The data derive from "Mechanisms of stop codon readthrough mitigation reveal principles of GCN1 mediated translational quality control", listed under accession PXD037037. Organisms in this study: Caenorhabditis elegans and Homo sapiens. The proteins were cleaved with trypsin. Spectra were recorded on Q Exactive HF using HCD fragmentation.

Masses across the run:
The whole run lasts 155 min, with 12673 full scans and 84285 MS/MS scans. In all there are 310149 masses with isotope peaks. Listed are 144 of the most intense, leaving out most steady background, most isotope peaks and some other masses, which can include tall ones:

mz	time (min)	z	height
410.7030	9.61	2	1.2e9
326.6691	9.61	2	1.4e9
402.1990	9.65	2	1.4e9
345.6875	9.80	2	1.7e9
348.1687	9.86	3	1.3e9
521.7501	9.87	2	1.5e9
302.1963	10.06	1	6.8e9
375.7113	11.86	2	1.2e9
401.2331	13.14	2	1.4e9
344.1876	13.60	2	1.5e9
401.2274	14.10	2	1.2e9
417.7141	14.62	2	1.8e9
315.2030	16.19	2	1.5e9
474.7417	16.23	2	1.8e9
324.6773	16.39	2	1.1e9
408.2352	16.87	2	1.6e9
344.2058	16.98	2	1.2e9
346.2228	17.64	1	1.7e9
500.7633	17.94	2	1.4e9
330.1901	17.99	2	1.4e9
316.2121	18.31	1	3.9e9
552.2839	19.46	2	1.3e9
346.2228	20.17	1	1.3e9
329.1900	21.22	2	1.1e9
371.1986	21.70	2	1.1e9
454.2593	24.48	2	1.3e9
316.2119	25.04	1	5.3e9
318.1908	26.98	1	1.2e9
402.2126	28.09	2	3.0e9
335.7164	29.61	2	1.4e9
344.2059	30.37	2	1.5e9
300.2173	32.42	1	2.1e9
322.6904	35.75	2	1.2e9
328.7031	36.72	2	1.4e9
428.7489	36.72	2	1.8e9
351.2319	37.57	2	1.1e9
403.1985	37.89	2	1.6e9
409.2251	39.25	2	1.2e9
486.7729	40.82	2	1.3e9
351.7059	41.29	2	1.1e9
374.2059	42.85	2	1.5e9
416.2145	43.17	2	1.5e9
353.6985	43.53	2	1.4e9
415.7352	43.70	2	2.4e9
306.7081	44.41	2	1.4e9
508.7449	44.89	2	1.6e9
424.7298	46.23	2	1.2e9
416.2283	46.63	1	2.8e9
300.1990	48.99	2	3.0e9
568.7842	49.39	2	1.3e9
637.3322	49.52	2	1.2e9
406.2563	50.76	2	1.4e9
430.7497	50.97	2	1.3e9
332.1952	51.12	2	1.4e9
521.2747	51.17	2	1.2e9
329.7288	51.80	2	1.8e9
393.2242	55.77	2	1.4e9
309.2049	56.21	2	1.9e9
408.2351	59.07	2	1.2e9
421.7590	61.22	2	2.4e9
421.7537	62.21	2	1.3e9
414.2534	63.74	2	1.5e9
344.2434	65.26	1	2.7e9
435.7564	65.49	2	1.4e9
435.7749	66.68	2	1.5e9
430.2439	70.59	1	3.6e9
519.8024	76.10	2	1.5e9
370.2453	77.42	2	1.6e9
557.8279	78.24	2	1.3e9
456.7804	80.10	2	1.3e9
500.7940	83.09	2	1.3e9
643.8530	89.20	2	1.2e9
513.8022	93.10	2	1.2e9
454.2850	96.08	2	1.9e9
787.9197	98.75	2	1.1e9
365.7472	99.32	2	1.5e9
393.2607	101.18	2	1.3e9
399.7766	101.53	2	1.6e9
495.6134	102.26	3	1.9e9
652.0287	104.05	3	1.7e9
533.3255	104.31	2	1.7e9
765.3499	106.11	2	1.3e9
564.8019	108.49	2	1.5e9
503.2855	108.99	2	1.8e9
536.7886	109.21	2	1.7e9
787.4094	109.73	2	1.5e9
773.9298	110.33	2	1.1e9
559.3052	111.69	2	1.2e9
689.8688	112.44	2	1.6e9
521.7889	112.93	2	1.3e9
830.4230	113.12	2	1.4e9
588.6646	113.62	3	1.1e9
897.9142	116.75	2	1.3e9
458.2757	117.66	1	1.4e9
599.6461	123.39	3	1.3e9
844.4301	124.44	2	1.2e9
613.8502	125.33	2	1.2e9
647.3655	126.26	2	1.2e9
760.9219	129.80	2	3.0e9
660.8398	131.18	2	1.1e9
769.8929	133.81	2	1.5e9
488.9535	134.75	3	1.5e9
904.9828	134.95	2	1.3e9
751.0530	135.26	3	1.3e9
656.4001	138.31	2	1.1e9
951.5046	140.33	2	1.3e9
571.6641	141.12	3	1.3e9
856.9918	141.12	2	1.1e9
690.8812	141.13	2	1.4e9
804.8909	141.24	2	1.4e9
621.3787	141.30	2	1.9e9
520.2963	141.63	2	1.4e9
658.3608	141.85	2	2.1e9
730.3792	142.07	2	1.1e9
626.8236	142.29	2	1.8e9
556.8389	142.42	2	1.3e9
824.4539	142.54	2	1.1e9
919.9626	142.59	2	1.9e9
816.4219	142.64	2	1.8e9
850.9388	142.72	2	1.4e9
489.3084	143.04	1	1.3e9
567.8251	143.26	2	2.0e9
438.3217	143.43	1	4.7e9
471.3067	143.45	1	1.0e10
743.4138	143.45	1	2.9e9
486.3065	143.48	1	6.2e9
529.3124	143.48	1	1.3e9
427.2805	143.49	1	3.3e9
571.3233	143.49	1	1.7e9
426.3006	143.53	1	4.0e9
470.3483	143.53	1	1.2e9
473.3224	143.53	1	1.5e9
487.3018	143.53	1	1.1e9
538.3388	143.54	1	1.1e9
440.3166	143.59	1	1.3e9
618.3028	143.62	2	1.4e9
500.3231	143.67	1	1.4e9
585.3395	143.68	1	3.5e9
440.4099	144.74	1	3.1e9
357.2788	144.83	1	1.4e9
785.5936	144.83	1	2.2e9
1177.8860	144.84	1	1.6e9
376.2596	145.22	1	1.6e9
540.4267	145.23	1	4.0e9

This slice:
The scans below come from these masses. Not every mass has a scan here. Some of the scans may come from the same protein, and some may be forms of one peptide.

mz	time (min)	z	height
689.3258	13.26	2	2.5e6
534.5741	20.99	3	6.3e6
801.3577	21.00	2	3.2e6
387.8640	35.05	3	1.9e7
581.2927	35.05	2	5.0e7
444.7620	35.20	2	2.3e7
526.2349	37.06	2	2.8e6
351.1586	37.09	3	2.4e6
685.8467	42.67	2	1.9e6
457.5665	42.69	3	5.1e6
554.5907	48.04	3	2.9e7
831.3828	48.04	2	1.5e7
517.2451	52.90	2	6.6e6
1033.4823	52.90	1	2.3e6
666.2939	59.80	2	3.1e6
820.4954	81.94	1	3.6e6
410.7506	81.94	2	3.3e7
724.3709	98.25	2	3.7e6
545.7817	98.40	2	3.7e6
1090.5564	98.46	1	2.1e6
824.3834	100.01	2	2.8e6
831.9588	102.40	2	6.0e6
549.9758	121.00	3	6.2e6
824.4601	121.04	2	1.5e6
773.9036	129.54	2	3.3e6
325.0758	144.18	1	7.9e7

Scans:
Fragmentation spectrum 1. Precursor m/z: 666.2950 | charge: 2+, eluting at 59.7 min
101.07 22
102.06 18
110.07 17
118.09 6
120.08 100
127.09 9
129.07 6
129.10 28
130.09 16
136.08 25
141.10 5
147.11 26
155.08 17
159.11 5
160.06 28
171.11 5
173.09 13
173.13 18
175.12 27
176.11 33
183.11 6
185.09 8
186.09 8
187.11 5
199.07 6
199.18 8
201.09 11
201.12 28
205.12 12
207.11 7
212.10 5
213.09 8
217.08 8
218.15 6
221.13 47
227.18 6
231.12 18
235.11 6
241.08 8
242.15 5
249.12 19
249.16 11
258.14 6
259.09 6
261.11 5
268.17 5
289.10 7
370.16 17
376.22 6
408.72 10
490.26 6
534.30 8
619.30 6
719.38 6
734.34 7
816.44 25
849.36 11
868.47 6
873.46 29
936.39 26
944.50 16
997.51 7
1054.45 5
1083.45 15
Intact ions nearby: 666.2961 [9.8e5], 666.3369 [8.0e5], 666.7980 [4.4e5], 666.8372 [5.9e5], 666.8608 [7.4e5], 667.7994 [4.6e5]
Shortlist:
#1 FTFSDDENSAAK: confident, 99%
Source protein: Nuclear export mediator factor NEMF (CELE_Y82E9BR.18, Q9BKR5)
Peak labels: 120.08: F immonium | 221.13: a2 | 129.10: y1-H2O | 201.12: y2-NH3 | 147.11: y1 | 936.39: y9 | 249.12: b2 | 102.06: E immonium | 231.12: b2-H2O | 130.09: y1-NH3 | 1083.45: y10 | 849.36: y8 | 734.34: y7 | 490.26: y5 | 376.22: y4 | 218.15: y2 | 619.30: y6

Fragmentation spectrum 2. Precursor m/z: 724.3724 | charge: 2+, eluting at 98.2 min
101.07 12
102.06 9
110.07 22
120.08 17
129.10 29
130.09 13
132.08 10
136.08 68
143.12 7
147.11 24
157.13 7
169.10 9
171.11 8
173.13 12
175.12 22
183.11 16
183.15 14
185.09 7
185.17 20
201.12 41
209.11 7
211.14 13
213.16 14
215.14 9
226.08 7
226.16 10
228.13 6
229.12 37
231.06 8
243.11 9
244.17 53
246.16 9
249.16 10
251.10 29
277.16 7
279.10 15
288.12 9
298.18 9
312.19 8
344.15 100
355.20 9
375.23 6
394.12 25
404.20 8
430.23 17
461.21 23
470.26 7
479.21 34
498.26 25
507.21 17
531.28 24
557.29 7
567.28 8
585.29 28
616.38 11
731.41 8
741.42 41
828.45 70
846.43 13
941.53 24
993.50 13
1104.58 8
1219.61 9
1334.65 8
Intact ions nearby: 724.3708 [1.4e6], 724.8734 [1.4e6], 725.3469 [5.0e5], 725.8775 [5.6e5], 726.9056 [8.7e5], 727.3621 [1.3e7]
Shortlist:
#1 IDDYISPITGEPK: confident, 99%
Source protein: Ubiquitin carboxyl-terminal hydrolase (usp-5, A0A8D9I6U5)
Peak labels: 344.15: b3 | 828.45: y8 | 136.08: Y immonium | 244.17: y2 | 201.12: a2 | 741.42: y7 | 229.12: b2 | 479.21: a4 | 129.10: y1-H2O | 251.10: int(DY-CO) | 498.26: int(PITGE) | 394.12: int(DDY) | 531.28: y5 | 147.11: y1 | 941.53: y9 | 430.23: y4 | 507.21: b4 | 279.10: int(DY) | 183.15: int(PI-CO) | 130.09: y1-NH3 | 211.14: int(PI) | 249.16: int(YI-CO) | 226.16: y2-H2O | 288.12: int(TGE) | 355.20: y3-H2O | 1219.61: y11 | 215.14: int(IT) | 102.06: E immonium | 298.18: int(ISP) | 312.19: int(PIT) | 1334.65: y12 | 231.06: int(DD) | 1104.58: y10 | 185.09: int(SP) | 277.16: int(YI)

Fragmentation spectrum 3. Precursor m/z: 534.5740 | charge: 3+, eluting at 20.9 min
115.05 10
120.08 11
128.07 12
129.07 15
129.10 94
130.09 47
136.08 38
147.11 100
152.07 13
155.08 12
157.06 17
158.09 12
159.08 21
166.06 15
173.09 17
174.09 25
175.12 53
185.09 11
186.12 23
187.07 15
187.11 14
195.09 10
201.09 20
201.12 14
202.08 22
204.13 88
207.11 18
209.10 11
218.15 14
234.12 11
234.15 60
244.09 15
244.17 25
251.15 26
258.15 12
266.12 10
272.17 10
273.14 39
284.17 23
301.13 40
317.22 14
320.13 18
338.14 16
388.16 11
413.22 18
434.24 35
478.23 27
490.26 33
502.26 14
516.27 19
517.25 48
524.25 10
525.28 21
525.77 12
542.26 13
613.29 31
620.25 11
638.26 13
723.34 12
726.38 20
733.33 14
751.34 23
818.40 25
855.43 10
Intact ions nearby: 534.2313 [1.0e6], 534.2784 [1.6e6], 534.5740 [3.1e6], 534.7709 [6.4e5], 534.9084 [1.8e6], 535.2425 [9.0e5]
Shortlist:
#1 NSGENSSAEIAEEHK: confident, 99%
Source protein: SRF-dependent transcription regulation-associated protein (C03H5.3, O16657)
Peak labels: 147.11: y1 | 129.10: y1-H2O | 130.09: y1-NH3 | 613.29: y5 | 174.09: a2 | 284.17: y2 | 202.08: b2 | 726.38: y6 | 413.22: y3 | 207.11: y3^2 | 542.26: y4 | 855.43: y7 | 524.25: y4-H2O

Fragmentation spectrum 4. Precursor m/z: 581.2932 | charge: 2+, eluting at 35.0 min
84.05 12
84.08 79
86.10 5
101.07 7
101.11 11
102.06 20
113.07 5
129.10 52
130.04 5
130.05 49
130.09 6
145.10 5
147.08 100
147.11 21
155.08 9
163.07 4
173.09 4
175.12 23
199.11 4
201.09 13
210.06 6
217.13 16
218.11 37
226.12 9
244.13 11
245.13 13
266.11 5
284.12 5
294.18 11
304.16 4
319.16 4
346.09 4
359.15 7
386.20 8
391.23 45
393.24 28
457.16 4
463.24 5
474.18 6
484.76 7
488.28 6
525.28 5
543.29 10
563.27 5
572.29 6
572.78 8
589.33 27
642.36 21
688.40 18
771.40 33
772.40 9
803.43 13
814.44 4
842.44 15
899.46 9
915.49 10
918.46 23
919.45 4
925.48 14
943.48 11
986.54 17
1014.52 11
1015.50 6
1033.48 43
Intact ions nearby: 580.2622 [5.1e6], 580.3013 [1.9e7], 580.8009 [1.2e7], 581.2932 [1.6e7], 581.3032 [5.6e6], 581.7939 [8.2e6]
Shortlist:
#1 KDDDVTALER: confident, 99%
Source protein: Neuropeptide-like peptide 36 (nlp-36, Q03561)
Peak labels: 84.08: K-NH3 immonium | 1033.48: y9 | 589.33: y5 | 175.12: y1 | 918.46: y8 | 102.06: E immonium | 688.40: y6 | 803.43: y7 | 84.05: E-H2O immonium | 101.11: a1 | 244.13: b2 | 226.12: b2-H2O | 572.78: precursor-NH3^2 | 359.15: b3 | 474.18: b4 | 488.28: y4 | 572.29: precursor-H2O^2 | 86.10: L/I immonium | 304.16: y2 | 457.16: b4-NH3 | 346.09: int(DDD)

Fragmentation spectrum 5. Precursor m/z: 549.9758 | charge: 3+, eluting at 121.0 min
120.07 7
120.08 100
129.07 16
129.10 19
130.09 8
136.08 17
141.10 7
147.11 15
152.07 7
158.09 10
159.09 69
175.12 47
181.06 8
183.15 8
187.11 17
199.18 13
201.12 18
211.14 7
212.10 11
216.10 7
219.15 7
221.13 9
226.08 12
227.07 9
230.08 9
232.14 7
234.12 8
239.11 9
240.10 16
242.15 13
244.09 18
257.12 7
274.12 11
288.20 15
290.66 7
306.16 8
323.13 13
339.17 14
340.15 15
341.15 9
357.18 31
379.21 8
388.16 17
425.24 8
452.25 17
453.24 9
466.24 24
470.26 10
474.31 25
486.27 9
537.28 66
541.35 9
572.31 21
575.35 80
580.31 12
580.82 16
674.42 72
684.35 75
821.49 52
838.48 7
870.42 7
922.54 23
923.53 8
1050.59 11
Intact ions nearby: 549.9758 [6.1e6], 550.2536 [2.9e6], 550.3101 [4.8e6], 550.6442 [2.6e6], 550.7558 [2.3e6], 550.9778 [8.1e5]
Shortlist:
#1 QDLIQQTFVTK[+58.0055]IR: likely, 75%
#2 another sequence or form: unlikely, 25%
Source protein: ATP synthase-coupling factor 6, mitochondrial (atp-4, O16517), if the peptide is right
Peak labels: 120.08: F immonium | 575.35: y4 | 674.42: y5 | 821.49: y6 | 175.12: y1 | 357.18: b3 | 474.31: y3 | 922.54: y7 | 244.09: b2 | 201.12: int(VT) | 452.25: b4-H2O | 580.82: y9-H2O^2 | 288.20: y2 | 340.15: b3-NH3 | 339.17: b3-H2O | 242.15: int(IQ) | 226.08: b2-H2O | 580.31: b5-H2O | 1050.59: y8 | 470.26: b4 | 158.09: y1-NH3 | 227.07: b2-NH3 | 453.24: b4-NH3 | 257.12: int(QQ) | 216.10: a2

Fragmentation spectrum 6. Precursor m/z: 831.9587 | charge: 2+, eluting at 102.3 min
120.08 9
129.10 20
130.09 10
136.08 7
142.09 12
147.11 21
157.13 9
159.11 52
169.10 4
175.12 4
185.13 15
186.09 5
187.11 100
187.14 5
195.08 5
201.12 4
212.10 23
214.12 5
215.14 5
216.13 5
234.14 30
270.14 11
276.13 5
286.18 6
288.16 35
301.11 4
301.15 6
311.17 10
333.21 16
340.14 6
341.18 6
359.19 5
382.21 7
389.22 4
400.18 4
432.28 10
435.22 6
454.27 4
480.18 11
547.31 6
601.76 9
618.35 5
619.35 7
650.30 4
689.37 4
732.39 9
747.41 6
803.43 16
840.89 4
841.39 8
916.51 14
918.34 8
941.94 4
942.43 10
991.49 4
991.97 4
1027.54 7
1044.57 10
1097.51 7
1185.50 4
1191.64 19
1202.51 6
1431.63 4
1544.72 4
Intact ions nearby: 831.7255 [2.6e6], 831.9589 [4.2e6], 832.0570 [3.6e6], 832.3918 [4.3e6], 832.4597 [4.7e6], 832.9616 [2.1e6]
Shortlist:
#1 LATK[+58.0055]FQLANADVVSK: likely, 75%
#2 another sequence or form: unlikely, 25%
Source protein: ATP synthase-coupling factor 6, mitochondrial (atp-4, O16517), if the peptide is right
Peak labels: 234.14: y2 | 147.11: y1 | 129.10: y1-H2O | 1191.64: y11 | 803.43: y8 | 333.21: y3 | 185.13: b2 | 916.51: y9 | 432.28: y4 | 1044.57: y10 | 130.09: y1-NH3 | 120.08: F immonium | 732.39: y7 | 157.13: a2 | 619.35: b5 | 286.18: b3 | 747.41: b6 | 435.22: int(TK[+58.0055]F) | 341.18: int(ATK[+58.0055]-H2O) | 547.31: y5 | 618.35: y6 | 216.13: y2-H2O | 359.19: int(ATK[+58.0055]) | 689.37: y12^2 | 301.11: int(NAD) | 400.18: int(NADV) | 389.22: int(FQL) | 454.27: b4-H2O

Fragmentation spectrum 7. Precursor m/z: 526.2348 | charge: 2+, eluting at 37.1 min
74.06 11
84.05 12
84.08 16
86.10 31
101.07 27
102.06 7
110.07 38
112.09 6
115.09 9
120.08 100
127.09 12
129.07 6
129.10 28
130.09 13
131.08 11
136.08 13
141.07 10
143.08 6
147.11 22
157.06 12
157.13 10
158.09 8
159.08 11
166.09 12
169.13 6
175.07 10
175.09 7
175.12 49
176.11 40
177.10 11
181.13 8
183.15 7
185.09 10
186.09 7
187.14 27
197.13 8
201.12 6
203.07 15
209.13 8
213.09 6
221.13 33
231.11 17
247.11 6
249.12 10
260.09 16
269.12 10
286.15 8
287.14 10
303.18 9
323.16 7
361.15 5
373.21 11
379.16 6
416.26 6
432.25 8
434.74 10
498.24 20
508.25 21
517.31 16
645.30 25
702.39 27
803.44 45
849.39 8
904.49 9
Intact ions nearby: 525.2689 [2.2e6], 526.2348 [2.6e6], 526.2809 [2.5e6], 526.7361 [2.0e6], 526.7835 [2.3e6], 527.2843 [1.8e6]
Shortlist:
#1 SDGFFGHER: confident, 98%
Source protein: TLC domain-containing protein (CELE_Y48G8AL.13, Q9BL09)
Peak labels: 120.08: F immonium | 175.12: y1 | 110.07: H immonium | 645.30: y5 | 498.24: y4 | 260.09: b3 | 203.07: b2 | 84.05: E-H2O immonium | 287.14: y2-NH3 | 175.07: a2 | 158.09: y1-NH3 | 286.15: y2-H2O | 849.39: y7 | 323.16: y5^2 | 102.06: E immonium | 112.09: R-NH3 immonium

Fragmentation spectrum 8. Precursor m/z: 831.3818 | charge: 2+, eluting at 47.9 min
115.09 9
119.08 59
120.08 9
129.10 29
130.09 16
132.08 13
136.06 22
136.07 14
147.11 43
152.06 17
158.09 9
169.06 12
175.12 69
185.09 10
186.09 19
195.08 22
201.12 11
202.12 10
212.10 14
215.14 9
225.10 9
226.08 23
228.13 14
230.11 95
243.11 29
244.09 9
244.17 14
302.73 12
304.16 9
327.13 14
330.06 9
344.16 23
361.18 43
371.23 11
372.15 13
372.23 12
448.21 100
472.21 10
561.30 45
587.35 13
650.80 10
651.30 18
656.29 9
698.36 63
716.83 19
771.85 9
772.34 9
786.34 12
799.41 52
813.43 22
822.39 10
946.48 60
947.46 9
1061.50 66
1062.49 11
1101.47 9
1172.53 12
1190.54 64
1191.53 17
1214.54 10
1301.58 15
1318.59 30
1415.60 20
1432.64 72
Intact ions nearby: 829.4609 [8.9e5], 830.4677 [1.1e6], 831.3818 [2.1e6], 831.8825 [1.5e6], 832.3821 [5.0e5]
Shortlist:
#1 TQNQEDFTHISGER: confident, 99%
Source protein: NLPC_P60 domain-containing protein (CELE_H03A11.2, G5EFE3)
Peak labels: 448.21: y4 | 230.11: b2 | 1432.64: y12 | 175.12: y1 | 1061.50: y9 | 1190.54: y10 | 698.36: y6 | 946.48: y8 | 799.41: y7 | 561.30: y5 | 361.18: y3 | 1318.59: y11 | 243.11: int(QN) | 344.16: b3 | 716.83: y12^2 | 651.30: b11^2 | 1301.58: b11 | 327.13: b3-NH3 | 212.10: b2-H2O | 1172.53: y10-H2O | 201.12: int(IS) | 472.21: b4 | 202.12: a2 | 650.80: y11-H2O^2 | 1214.54: b10 | 772.34: y13-NH3^2 | 158.09: y1-NH3 | 304.16: y2 | 120.08: F immonium | 771.85: y13-H2O^2

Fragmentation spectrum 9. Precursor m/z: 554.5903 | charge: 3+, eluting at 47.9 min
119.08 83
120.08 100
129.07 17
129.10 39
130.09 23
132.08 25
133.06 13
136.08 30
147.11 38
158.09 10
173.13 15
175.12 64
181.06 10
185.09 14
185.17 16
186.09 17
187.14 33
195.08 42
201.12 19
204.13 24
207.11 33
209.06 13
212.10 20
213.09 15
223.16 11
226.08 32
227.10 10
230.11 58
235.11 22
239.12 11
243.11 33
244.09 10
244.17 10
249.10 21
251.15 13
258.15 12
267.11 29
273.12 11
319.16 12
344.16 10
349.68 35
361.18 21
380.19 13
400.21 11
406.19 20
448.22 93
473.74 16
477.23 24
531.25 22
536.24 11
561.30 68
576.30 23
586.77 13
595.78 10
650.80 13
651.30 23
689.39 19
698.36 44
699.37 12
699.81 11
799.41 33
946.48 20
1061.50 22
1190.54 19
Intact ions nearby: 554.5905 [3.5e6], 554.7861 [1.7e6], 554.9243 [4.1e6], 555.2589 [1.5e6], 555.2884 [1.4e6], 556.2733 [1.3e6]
Same neutral mass as scan 8, in a different charge state and at about the same time. The peaks in common include scan 8's y3, y4, y5, y6, y7, y8, y9 and y10.
Shortlist:
#1 TQNQEDFTHISGER: confident, 99%
Source protein: NLPC_P60 domain-containing protein (CELE_H03A11.2, G5EFE3)
Peak labels: 120.08: F immonium | 448.22: y4 | 561.30: y5 | 175.12: y1 | 230.11: b2 | 698.36: y6 | 349.68: y6^2 | 799.41: y7 | 243.11: int(QN) | 651.30: b11^2 | 531.25: y9^2 | 1061.50: y9 | 361.18: y3 | 946.48: y8 | 212.10: b2-H2O | 1190.54: y10 | 201.12: int(IS) | 473.74: y8^2 | 173.13: int(IS-CO) | 213.09: b2-NH3 | 251.15: int(HI) | 650.80: y11-H2O^2 | 586.77: y10-H2O^2 | 258.15: int(ISG) | 223.16: int(HI-CO) | 400.21: y7^2 | 239.12: int(TH) | 595.78: y10^2 | 158.09: y1-NH3 | 344.16: b3

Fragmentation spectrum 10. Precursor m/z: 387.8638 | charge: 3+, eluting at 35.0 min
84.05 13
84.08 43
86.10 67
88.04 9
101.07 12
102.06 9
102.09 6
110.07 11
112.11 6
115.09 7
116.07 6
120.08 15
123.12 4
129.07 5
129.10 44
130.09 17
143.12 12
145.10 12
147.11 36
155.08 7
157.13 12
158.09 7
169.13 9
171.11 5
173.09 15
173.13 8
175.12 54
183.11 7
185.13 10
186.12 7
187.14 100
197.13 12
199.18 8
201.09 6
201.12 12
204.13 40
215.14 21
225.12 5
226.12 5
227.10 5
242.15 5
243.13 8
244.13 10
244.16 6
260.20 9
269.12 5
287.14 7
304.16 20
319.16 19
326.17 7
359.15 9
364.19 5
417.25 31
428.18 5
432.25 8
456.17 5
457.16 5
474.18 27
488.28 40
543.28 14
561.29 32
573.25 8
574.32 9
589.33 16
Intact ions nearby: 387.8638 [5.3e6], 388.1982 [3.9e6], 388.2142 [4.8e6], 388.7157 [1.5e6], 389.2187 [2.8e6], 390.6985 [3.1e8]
The same neutral mass as scan 4, in a different charge state and at about the same time. Shared peaks include scan 4's b2, b3, b4, y1, y2, y4 and y5.
Shortlist:
#1 KDDDVTALER: confident, 99%
Source protein: Neuropeptide-like peptide 36 (nlp-36, Q03561)
Peak labels: 86.10: L/I immonium | 175.12: y1 | 84.08: K-NH3 immonium | 488.28: y4 | 417.25: y3 | 474.18: b4 | 304.16: y2 | 589.33: y5 | 84.05: E-H2O immonium | 244.13: b2 | 102.06: E immonium | 359.15: b3 | 88.04: D immonium | 573.25: b5 | 287.14: y2-NH3 | 158.09: y1-NH3 | 226.12: b2-H2O | 227.10: b2-NH3 | 456.17: b4-H2O | 457.16: b4-NH3

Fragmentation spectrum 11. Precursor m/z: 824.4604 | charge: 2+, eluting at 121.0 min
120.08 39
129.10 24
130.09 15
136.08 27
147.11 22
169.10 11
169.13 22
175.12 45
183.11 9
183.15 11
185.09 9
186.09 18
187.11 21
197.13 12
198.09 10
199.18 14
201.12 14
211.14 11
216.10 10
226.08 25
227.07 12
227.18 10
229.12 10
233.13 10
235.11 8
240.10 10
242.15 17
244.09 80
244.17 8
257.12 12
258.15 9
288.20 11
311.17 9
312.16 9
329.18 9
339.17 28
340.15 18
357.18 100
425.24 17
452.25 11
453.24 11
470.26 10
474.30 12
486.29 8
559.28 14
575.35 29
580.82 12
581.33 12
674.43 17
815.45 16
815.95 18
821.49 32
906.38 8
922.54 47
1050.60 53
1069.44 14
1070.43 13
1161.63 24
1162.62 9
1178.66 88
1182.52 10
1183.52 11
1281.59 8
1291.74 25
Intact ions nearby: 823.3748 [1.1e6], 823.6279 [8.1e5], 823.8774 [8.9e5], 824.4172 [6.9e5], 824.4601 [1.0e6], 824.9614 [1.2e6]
Shortlist:
#1 QDLIQQTFVTK[+58.0055]IR: likely, 75%
#2 another sequence or form: unlikely, 25%
Source protein: ATP synthase-coupling factor 6, mitochondrial (atp-4, O16517), if the peptide is right
Peak labels: 357.18: b3 | 1178.66: y9 | 244.09: b2 | 1050.60: y8 | 922.54: y7 | 175.12: y1 | 120.08: F immonium | 821.49: y6 | 575.35: y4 | 339.17: b3-H2O | 1291.74: y10 | 226.08: b2-H2O | 1161.63: y9-NH3 | 815.95: precursor-NH3^2 | 340.15: b3-NH3 | 242.15: int(IQ) | 674.43: y5 | 815.45: precursor-H2O^2 | 201.12: int(VT) | 199.18: int(LI-CO) | 581.33: y9-NH3^2 | 474.30: y3 | 580.82: y9-H2O^2 | 227.07: b2-NH3 | 452.25: b4-H2O | 288.20: y2 | 453.24: b4-NH3 | 216.10: a2 | 470.26: b4 | 227.18: int(LI) | 229.12: int(DL) | 329.18: a3 | 183.11: int(VT-H2O)

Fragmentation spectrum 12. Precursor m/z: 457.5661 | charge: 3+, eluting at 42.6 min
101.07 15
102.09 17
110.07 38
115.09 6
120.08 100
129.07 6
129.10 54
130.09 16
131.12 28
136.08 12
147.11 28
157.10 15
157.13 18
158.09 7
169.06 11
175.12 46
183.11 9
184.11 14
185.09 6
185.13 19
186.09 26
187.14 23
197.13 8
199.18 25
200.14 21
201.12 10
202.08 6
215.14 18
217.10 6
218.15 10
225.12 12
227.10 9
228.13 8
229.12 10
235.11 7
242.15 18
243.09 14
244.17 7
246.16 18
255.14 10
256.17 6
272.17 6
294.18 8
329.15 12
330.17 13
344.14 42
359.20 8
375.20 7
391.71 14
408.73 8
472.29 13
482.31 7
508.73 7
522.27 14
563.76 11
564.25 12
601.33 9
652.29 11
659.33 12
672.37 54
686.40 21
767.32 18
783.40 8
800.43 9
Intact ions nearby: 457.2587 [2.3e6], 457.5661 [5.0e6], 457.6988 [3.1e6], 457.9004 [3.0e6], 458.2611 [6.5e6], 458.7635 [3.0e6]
Shortlist:
#1 ILQGDGQHFEAR: confident, 98%
Source protein: NLPC_P60 domain-containing protein (CELE_H03A11.2, G5EFE3)
Peak labels: 120.08: F immonium | 175.12: y1 | 110.07: H immonium | 199.18: a2 | 246.16: y2 | 101.07: Q immonium | 522.27: y4 | 330.17: y5^2 | 564.25: y10-NH3^2 | 659.33: y5 | 563.76: y10-H2O^2 | 375.20: y3 | 508.73: y9^2 | 158.09: y1-NH3

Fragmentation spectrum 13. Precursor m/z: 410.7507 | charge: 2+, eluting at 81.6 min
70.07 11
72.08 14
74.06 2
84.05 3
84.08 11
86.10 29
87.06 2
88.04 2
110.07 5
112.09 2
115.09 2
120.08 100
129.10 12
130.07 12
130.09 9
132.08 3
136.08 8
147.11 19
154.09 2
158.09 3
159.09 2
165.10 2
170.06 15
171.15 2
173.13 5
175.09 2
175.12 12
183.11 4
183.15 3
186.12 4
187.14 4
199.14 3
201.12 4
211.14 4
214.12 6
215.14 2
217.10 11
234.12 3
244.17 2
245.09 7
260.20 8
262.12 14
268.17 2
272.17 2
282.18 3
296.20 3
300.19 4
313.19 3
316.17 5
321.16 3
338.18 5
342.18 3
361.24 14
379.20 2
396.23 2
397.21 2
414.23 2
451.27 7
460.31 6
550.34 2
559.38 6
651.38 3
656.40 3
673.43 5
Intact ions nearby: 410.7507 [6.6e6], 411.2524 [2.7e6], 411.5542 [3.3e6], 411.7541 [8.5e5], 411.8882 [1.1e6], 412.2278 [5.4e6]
Shortlist:
#1 FNVVTLK: confident, 99%
Source protein: SRF-dependent transcription regulation-associated protein (C03H5.3, O16657)
Peak labels: 120.08: F immonium | 86.10: L/I immonium | 147.11: y1 | 361.24: y3 | 72.08: V immonium | 262.12: b2 | 129.10: y1-H2O | 84.08: K-NH3 immonium | 130.09: y1-NH3 | 260.20: y2 | 245.09: b2-NH3 | 460.31: y4 | 214.12: int(NV) | 559.38: y5 | 173.13: int(VT-CO) | 673.43: y6 | 201.12: int(VT) | 300.19: int(VVT) | 183.11: int(VT-H2O) | 186.12: int(NV-CO) | 187.14: int(TL-CO) | 234.12: a2 | 656.40: y6-NH3 | 313.19: int(NVV) | 282.18: int(VVT-H2O) | 199.14: int(VV) | 215.14: int(TL) | 171.15: int(VV-CO) | 87.06: N immonium | 74.06: T immonium

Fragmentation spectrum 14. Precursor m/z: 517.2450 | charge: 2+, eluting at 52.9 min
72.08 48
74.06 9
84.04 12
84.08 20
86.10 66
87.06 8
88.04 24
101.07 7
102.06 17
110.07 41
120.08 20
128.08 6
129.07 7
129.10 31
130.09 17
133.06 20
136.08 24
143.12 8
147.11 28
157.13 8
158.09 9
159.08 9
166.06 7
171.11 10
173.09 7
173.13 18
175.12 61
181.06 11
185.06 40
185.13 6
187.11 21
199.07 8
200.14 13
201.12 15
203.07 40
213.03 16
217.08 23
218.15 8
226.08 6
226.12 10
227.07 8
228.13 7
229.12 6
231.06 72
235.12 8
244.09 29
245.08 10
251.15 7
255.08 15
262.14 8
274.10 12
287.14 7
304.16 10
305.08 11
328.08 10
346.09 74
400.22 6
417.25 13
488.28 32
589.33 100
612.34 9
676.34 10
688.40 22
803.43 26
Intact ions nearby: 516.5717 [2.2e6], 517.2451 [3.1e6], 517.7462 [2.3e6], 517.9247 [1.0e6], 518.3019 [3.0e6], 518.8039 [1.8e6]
Against scan 10, the neutral mass is about 128.09 Da lighter. Shared peaks include scan 10's y1, y2, y3, y4 and y5. Moved by the same mass: scan 10's b3 to 231.06 (b2 here), b4 to 346.09 (b3 here).
Shortlist:
#1 DDDVTALER: confident, 98%
Source protein: Neuropeptide-like peptide 36 (nlp-36, Q03561)
Peak labels: 589.33: y5 | 346.09: b3 | 231.06: b2 | 86.10: L/I immonium | 175.12: y1 | 72.08: V immonium | 203.07: a2 | 488.28: y4 | 803.43: y7 | 88.04: a1 | 688.40: y6 | 173.13: int(VT-CO) | 102.06: E immonium | 201.12: int(VT) | 417.25: y3 | 84.04: E-H2O immonium | 304.16: y2 | 328.08: b3-H2O | 158.09: y1-NH3 | 74.06: T immonium | 157.13: int(AL-CO) | 287.14: y2-NH3 | 173.09: int(TA) | 185.13: int(AL) | 400.22: y3-NH3

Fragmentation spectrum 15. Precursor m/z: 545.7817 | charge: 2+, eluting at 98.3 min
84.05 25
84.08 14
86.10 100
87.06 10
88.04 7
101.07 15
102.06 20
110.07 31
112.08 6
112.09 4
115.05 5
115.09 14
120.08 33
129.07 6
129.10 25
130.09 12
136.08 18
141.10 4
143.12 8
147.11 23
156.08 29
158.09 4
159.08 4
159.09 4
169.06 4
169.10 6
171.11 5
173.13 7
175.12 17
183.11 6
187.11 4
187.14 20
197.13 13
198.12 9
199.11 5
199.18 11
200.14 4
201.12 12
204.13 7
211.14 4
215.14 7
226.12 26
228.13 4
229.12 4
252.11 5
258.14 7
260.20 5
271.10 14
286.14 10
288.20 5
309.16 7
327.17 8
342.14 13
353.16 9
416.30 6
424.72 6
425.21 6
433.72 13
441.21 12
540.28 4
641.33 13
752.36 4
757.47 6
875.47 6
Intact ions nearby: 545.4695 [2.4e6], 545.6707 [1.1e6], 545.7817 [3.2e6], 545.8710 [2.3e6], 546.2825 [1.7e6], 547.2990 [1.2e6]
Shortlist:
#1 [-17.0265]-QIPQTVVADH: confident, 99%
Source protein: Neuropeptide-like peptide 36 (nlp-36, Q03561)
Peak labels: 86.10: L/I immonium | 110.07: H immonium | 156.08: y1 | 84.05: a1 | 101.07: Q immonium | 271.10: y2 | 433.72: y8^2 | 641.33: y6 | 342.14: y3 | 197.13: a2 | 441.21: y4 | 286.14: int(VAD) | 327.17: int(PQT) | 88.04: D immonium | 309.16: int(PQT-H2O) | 425.21: y8-NH3^2 | 424.72: y8-H2O^2 | 540.28: y5 | 752.36: y7-NH3

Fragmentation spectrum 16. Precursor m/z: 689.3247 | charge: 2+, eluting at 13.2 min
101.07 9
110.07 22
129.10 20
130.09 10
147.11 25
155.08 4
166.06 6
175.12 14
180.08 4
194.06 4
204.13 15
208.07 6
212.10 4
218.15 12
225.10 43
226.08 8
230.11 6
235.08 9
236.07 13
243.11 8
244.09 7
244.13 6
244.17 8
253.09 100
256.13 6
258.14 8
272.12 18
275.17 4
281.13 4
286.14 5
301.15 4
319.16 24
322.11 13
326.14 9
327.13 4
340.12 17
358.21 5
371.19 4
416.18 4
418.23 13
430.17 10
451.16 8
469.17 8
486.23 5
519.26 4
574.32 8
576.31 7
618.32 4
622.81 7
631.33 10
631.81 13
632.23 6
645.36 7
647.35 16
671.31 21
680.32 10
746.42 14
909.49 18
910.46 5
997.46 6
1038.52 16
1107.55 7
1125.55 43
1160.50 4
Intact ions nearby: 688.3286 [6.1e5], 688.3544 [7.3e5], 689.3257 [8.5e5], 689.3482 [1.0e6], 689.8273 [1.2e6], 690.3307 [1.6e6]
Shortlist:
#1 DHSEYVASRDAK: confident, 99%
Source protein: ATP synthase-coupling factor 6, mitochondrial (atp-4, O16517)
Peak labels: 253.09: b2 | 1125.55: y10 | 225.10: a2 | 147.11: y1 | 110.07: H immonium | 129.10: y1-H2O | 909.49: y8 | 340.12: b3 | 1038.52: y9 | 647.35: y6 | 746.42: y7 | 631.81: y11^2 | 322.11: b3-H2O | 218.15: y2 | 130.09: y1-NH3 | 680.32: precursor-H2O^2 | 235.08: b2-H2O | 258.14: int(VAS) | 469.17: b4 | 451.16: b4-H2O | 1107.55: y10-H2O | 622.81: y11-H2O^2 | 576.31: y5 | 632.23: b5 | 1160.50: b10

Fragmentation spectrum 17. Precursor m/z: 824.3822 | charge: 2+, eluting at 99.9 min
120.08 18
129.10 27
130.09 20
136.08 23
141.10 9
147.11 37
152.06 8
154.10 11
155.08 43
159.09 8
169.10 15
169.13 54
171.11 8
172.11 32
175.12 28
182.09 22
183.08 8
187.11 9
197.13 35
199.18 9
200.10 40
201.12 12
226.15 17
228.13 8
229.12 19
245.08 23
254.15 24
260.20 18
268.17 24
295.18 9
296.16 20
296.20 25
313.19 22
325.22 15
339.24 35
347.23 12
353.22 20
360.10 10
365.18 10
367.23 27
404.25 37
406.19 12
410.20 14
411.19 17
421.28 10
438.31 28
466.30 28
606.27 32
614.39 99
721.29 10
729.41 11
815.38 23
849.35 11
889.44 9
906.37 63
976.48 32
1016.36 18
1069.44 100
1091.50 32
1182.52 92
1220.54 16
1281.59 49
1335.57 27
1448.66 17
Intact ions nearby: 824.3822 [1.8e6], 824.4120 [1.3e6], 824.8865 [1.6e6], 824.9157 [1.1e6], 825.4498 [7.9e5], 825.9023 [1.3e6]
Shortlist:
#1 QALDEDSC[+57.0215]DPLGSLK: confident, 99%
Source protein: TLC domain-containing protein (CELE_Y48G8AL.13, Q9BL09)
Peak labels: 614.39: y6 | 200.10: b2 | 147.11: y1 | 404.25: y4 | 976.48: y9 | 172.11: a2 | 1091.50: y10 | 129.10: y1-H2O | 1335.57: y12 | 815.38: precursor-H2O^2 | 313.19: b3 | 182.09: b2-H2O | 296.16: b3-NH3 | 130.09: y1-NH3 | 1016.36: b9-H2O | 260.20: y2 | 411.19: b4-NH3 | 1448.66: y13 | 1220.54: y11 | 410.20: b4-H2O | 347.23: y3 | 729.41: y7 | 360.10: int(DED) | 295.18: b3-H2O | 889.44: y8 | 183.08: b2-NH3
Likely interfering peptide: LGPVVIYGQDAEC[+57.0215]AR [z=2] - 171.11: b2 | 175.12: y1 | 268.17: b3 | 367.23: b4 | 406.19: y3 | 466.30: b5 | 606.27: y5 | 721.29: y6 | 849.35: y7 | 906.37: y8 | 1069.44: y9 | 1182.52: y10 | 1281.59: y11

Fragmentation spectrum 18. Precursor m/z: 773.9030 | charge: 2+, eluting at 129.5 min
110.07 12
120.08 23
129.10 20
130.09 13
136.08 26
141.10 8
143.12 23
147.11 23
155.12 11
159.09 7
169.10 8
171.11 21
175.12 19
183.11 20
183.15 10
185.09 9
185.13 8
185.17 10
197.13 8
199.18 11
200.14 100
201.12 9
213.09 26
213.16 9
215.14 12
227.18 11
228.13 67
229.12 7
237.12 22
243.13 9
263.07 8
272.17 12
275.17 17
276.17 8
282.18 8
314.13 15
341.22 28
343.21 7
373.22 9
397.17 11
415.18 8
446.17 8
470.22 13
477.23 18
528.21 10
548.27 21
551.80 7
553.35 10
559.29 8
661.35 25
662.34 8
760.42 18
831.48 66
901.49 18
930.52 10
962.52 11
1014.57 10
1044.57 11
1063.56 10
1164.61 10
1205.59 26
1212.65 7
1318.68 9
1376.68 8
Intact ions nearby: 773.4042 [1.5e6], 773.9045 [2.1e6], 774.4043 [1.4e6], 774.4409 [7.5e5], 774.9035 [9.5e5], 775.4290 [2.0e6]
Shortlist:
#1 AVPDTTMPTLFPTR: confident, 99%
Source protein: E3 ubiquitin-protein ligase UBR5 (ubr-5, G5EDT9)
Peak labels: 831.48: y7 | 120.08: F immonium | 143.12: a2 | 171.11: b2 | 175.12: y1 | 314.13: int(PDT) | 962.52: y8 | 1164.61: y10 | 1063.56: y9 | 373.22: y3 | 276.17: y2 | 415.18: int(PDTT) | 1376.68: y12

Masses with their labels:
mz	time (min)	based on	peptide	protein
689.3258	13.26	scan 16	DHSEYVASRDAK	atp-4
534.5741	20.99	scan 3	NSGENSSAEIAEEHK	C03H5.3
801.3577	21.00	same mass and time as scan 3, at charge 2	NSGENSSAEIAEEHK	C03H5.3
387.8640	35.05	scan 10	KDDDVTALER	nlp-36
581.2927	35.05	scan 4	KDDDVTALER	nlp-36
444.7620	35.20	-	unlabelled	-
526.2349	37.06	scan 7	SDGFFGHER	TLC domain-containing protein (Q9BL09)
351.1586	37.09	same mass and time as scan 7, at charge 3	SDGFFGHER	TLC domain-containing protein (Q9BL09)
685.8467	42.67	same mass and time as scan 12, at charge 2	ILQGDGQHFEAR	NLPC_P60 domain-containing protein (G5EFE3)
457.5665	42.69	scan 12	ILQGDGQHFEAR	NLPC_P60 domain-containing protein (G5EFE3)
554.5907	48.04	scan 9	TQNQEDFTHISGER	NLPC_P60 domain-containing protein (G5EFE3)
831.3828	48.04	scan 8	TQNQEDFTHISGER	NLPC_P60 domain-containing protein (G5EFE3)
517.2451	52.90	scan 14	DDDVTALER	nlp-36
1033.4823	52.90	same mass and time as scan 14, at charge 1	DDDVTALER	nlp-36
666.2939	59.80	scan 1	FTFSDDENSAAK	Nuclear export mediator factor NEMF (Q9BKR5)
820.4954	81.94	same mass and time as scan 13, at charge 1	FNVVTLK	C03H5.3
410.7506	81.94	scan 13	FNVVTLK	C03H5.3
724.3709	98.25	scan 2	IDDYISPITGEPK	usp-5
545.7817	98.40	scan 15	[-17.0265]-QIPQTVVADH	nlp-36
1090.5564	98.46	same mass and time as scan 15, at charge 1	[-17.0265]-QIPQTVVADH	nlp-36
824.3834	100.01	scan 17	QALDEDSC[+57.0215]DPLGSLK	TLC domain-containing protein (Q9BL09)
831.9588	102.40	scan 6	LATK[+58.0055]FQLANADVVSK (uncertain)	atp-4, if the peptide is right
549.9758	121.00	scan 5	QDLIQQTFVTK[+58.0055]IR (uncertain)	atp-4, if the peptide is right
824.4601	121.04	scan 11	QDLIQQTFVTK[+58.0055]IR (uncertain)	atp-4, if the peptide is right
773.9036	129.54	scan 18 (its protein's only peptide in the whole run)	AVPDTTMPTLFPTR	ubr-5 (rests on one peptide)
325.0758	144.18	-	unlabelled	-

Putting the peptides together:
- Scans 3 and 13: 2 peptides of SRF-dependent transcription regulation-associated protein (C03H5.3, O16657). These scans cover residues 62-76 and 238-244 of its 287 residues.
- Scans 4, 10, 14 and 15: 3 peptides of Neuropeptide-like peptide 36 (nlp-36, Q03561). These scans cover residues 42-51 and 73-82 of its 82 residues.
- Scans 7 and 17: 2 peptides of TLC domain-containing protein (CELE_Y48G8AL.13, Q9BL09). These scans cover residues 227-250 of its 278 residues.
- Scans 8, 9 and 12: 2 peptides of NLPC_P60 domain-containing protein (CELE_H03A11.2, G5EFE3). These scans cover residues 392-405 and 596-607 of its 1218 residues.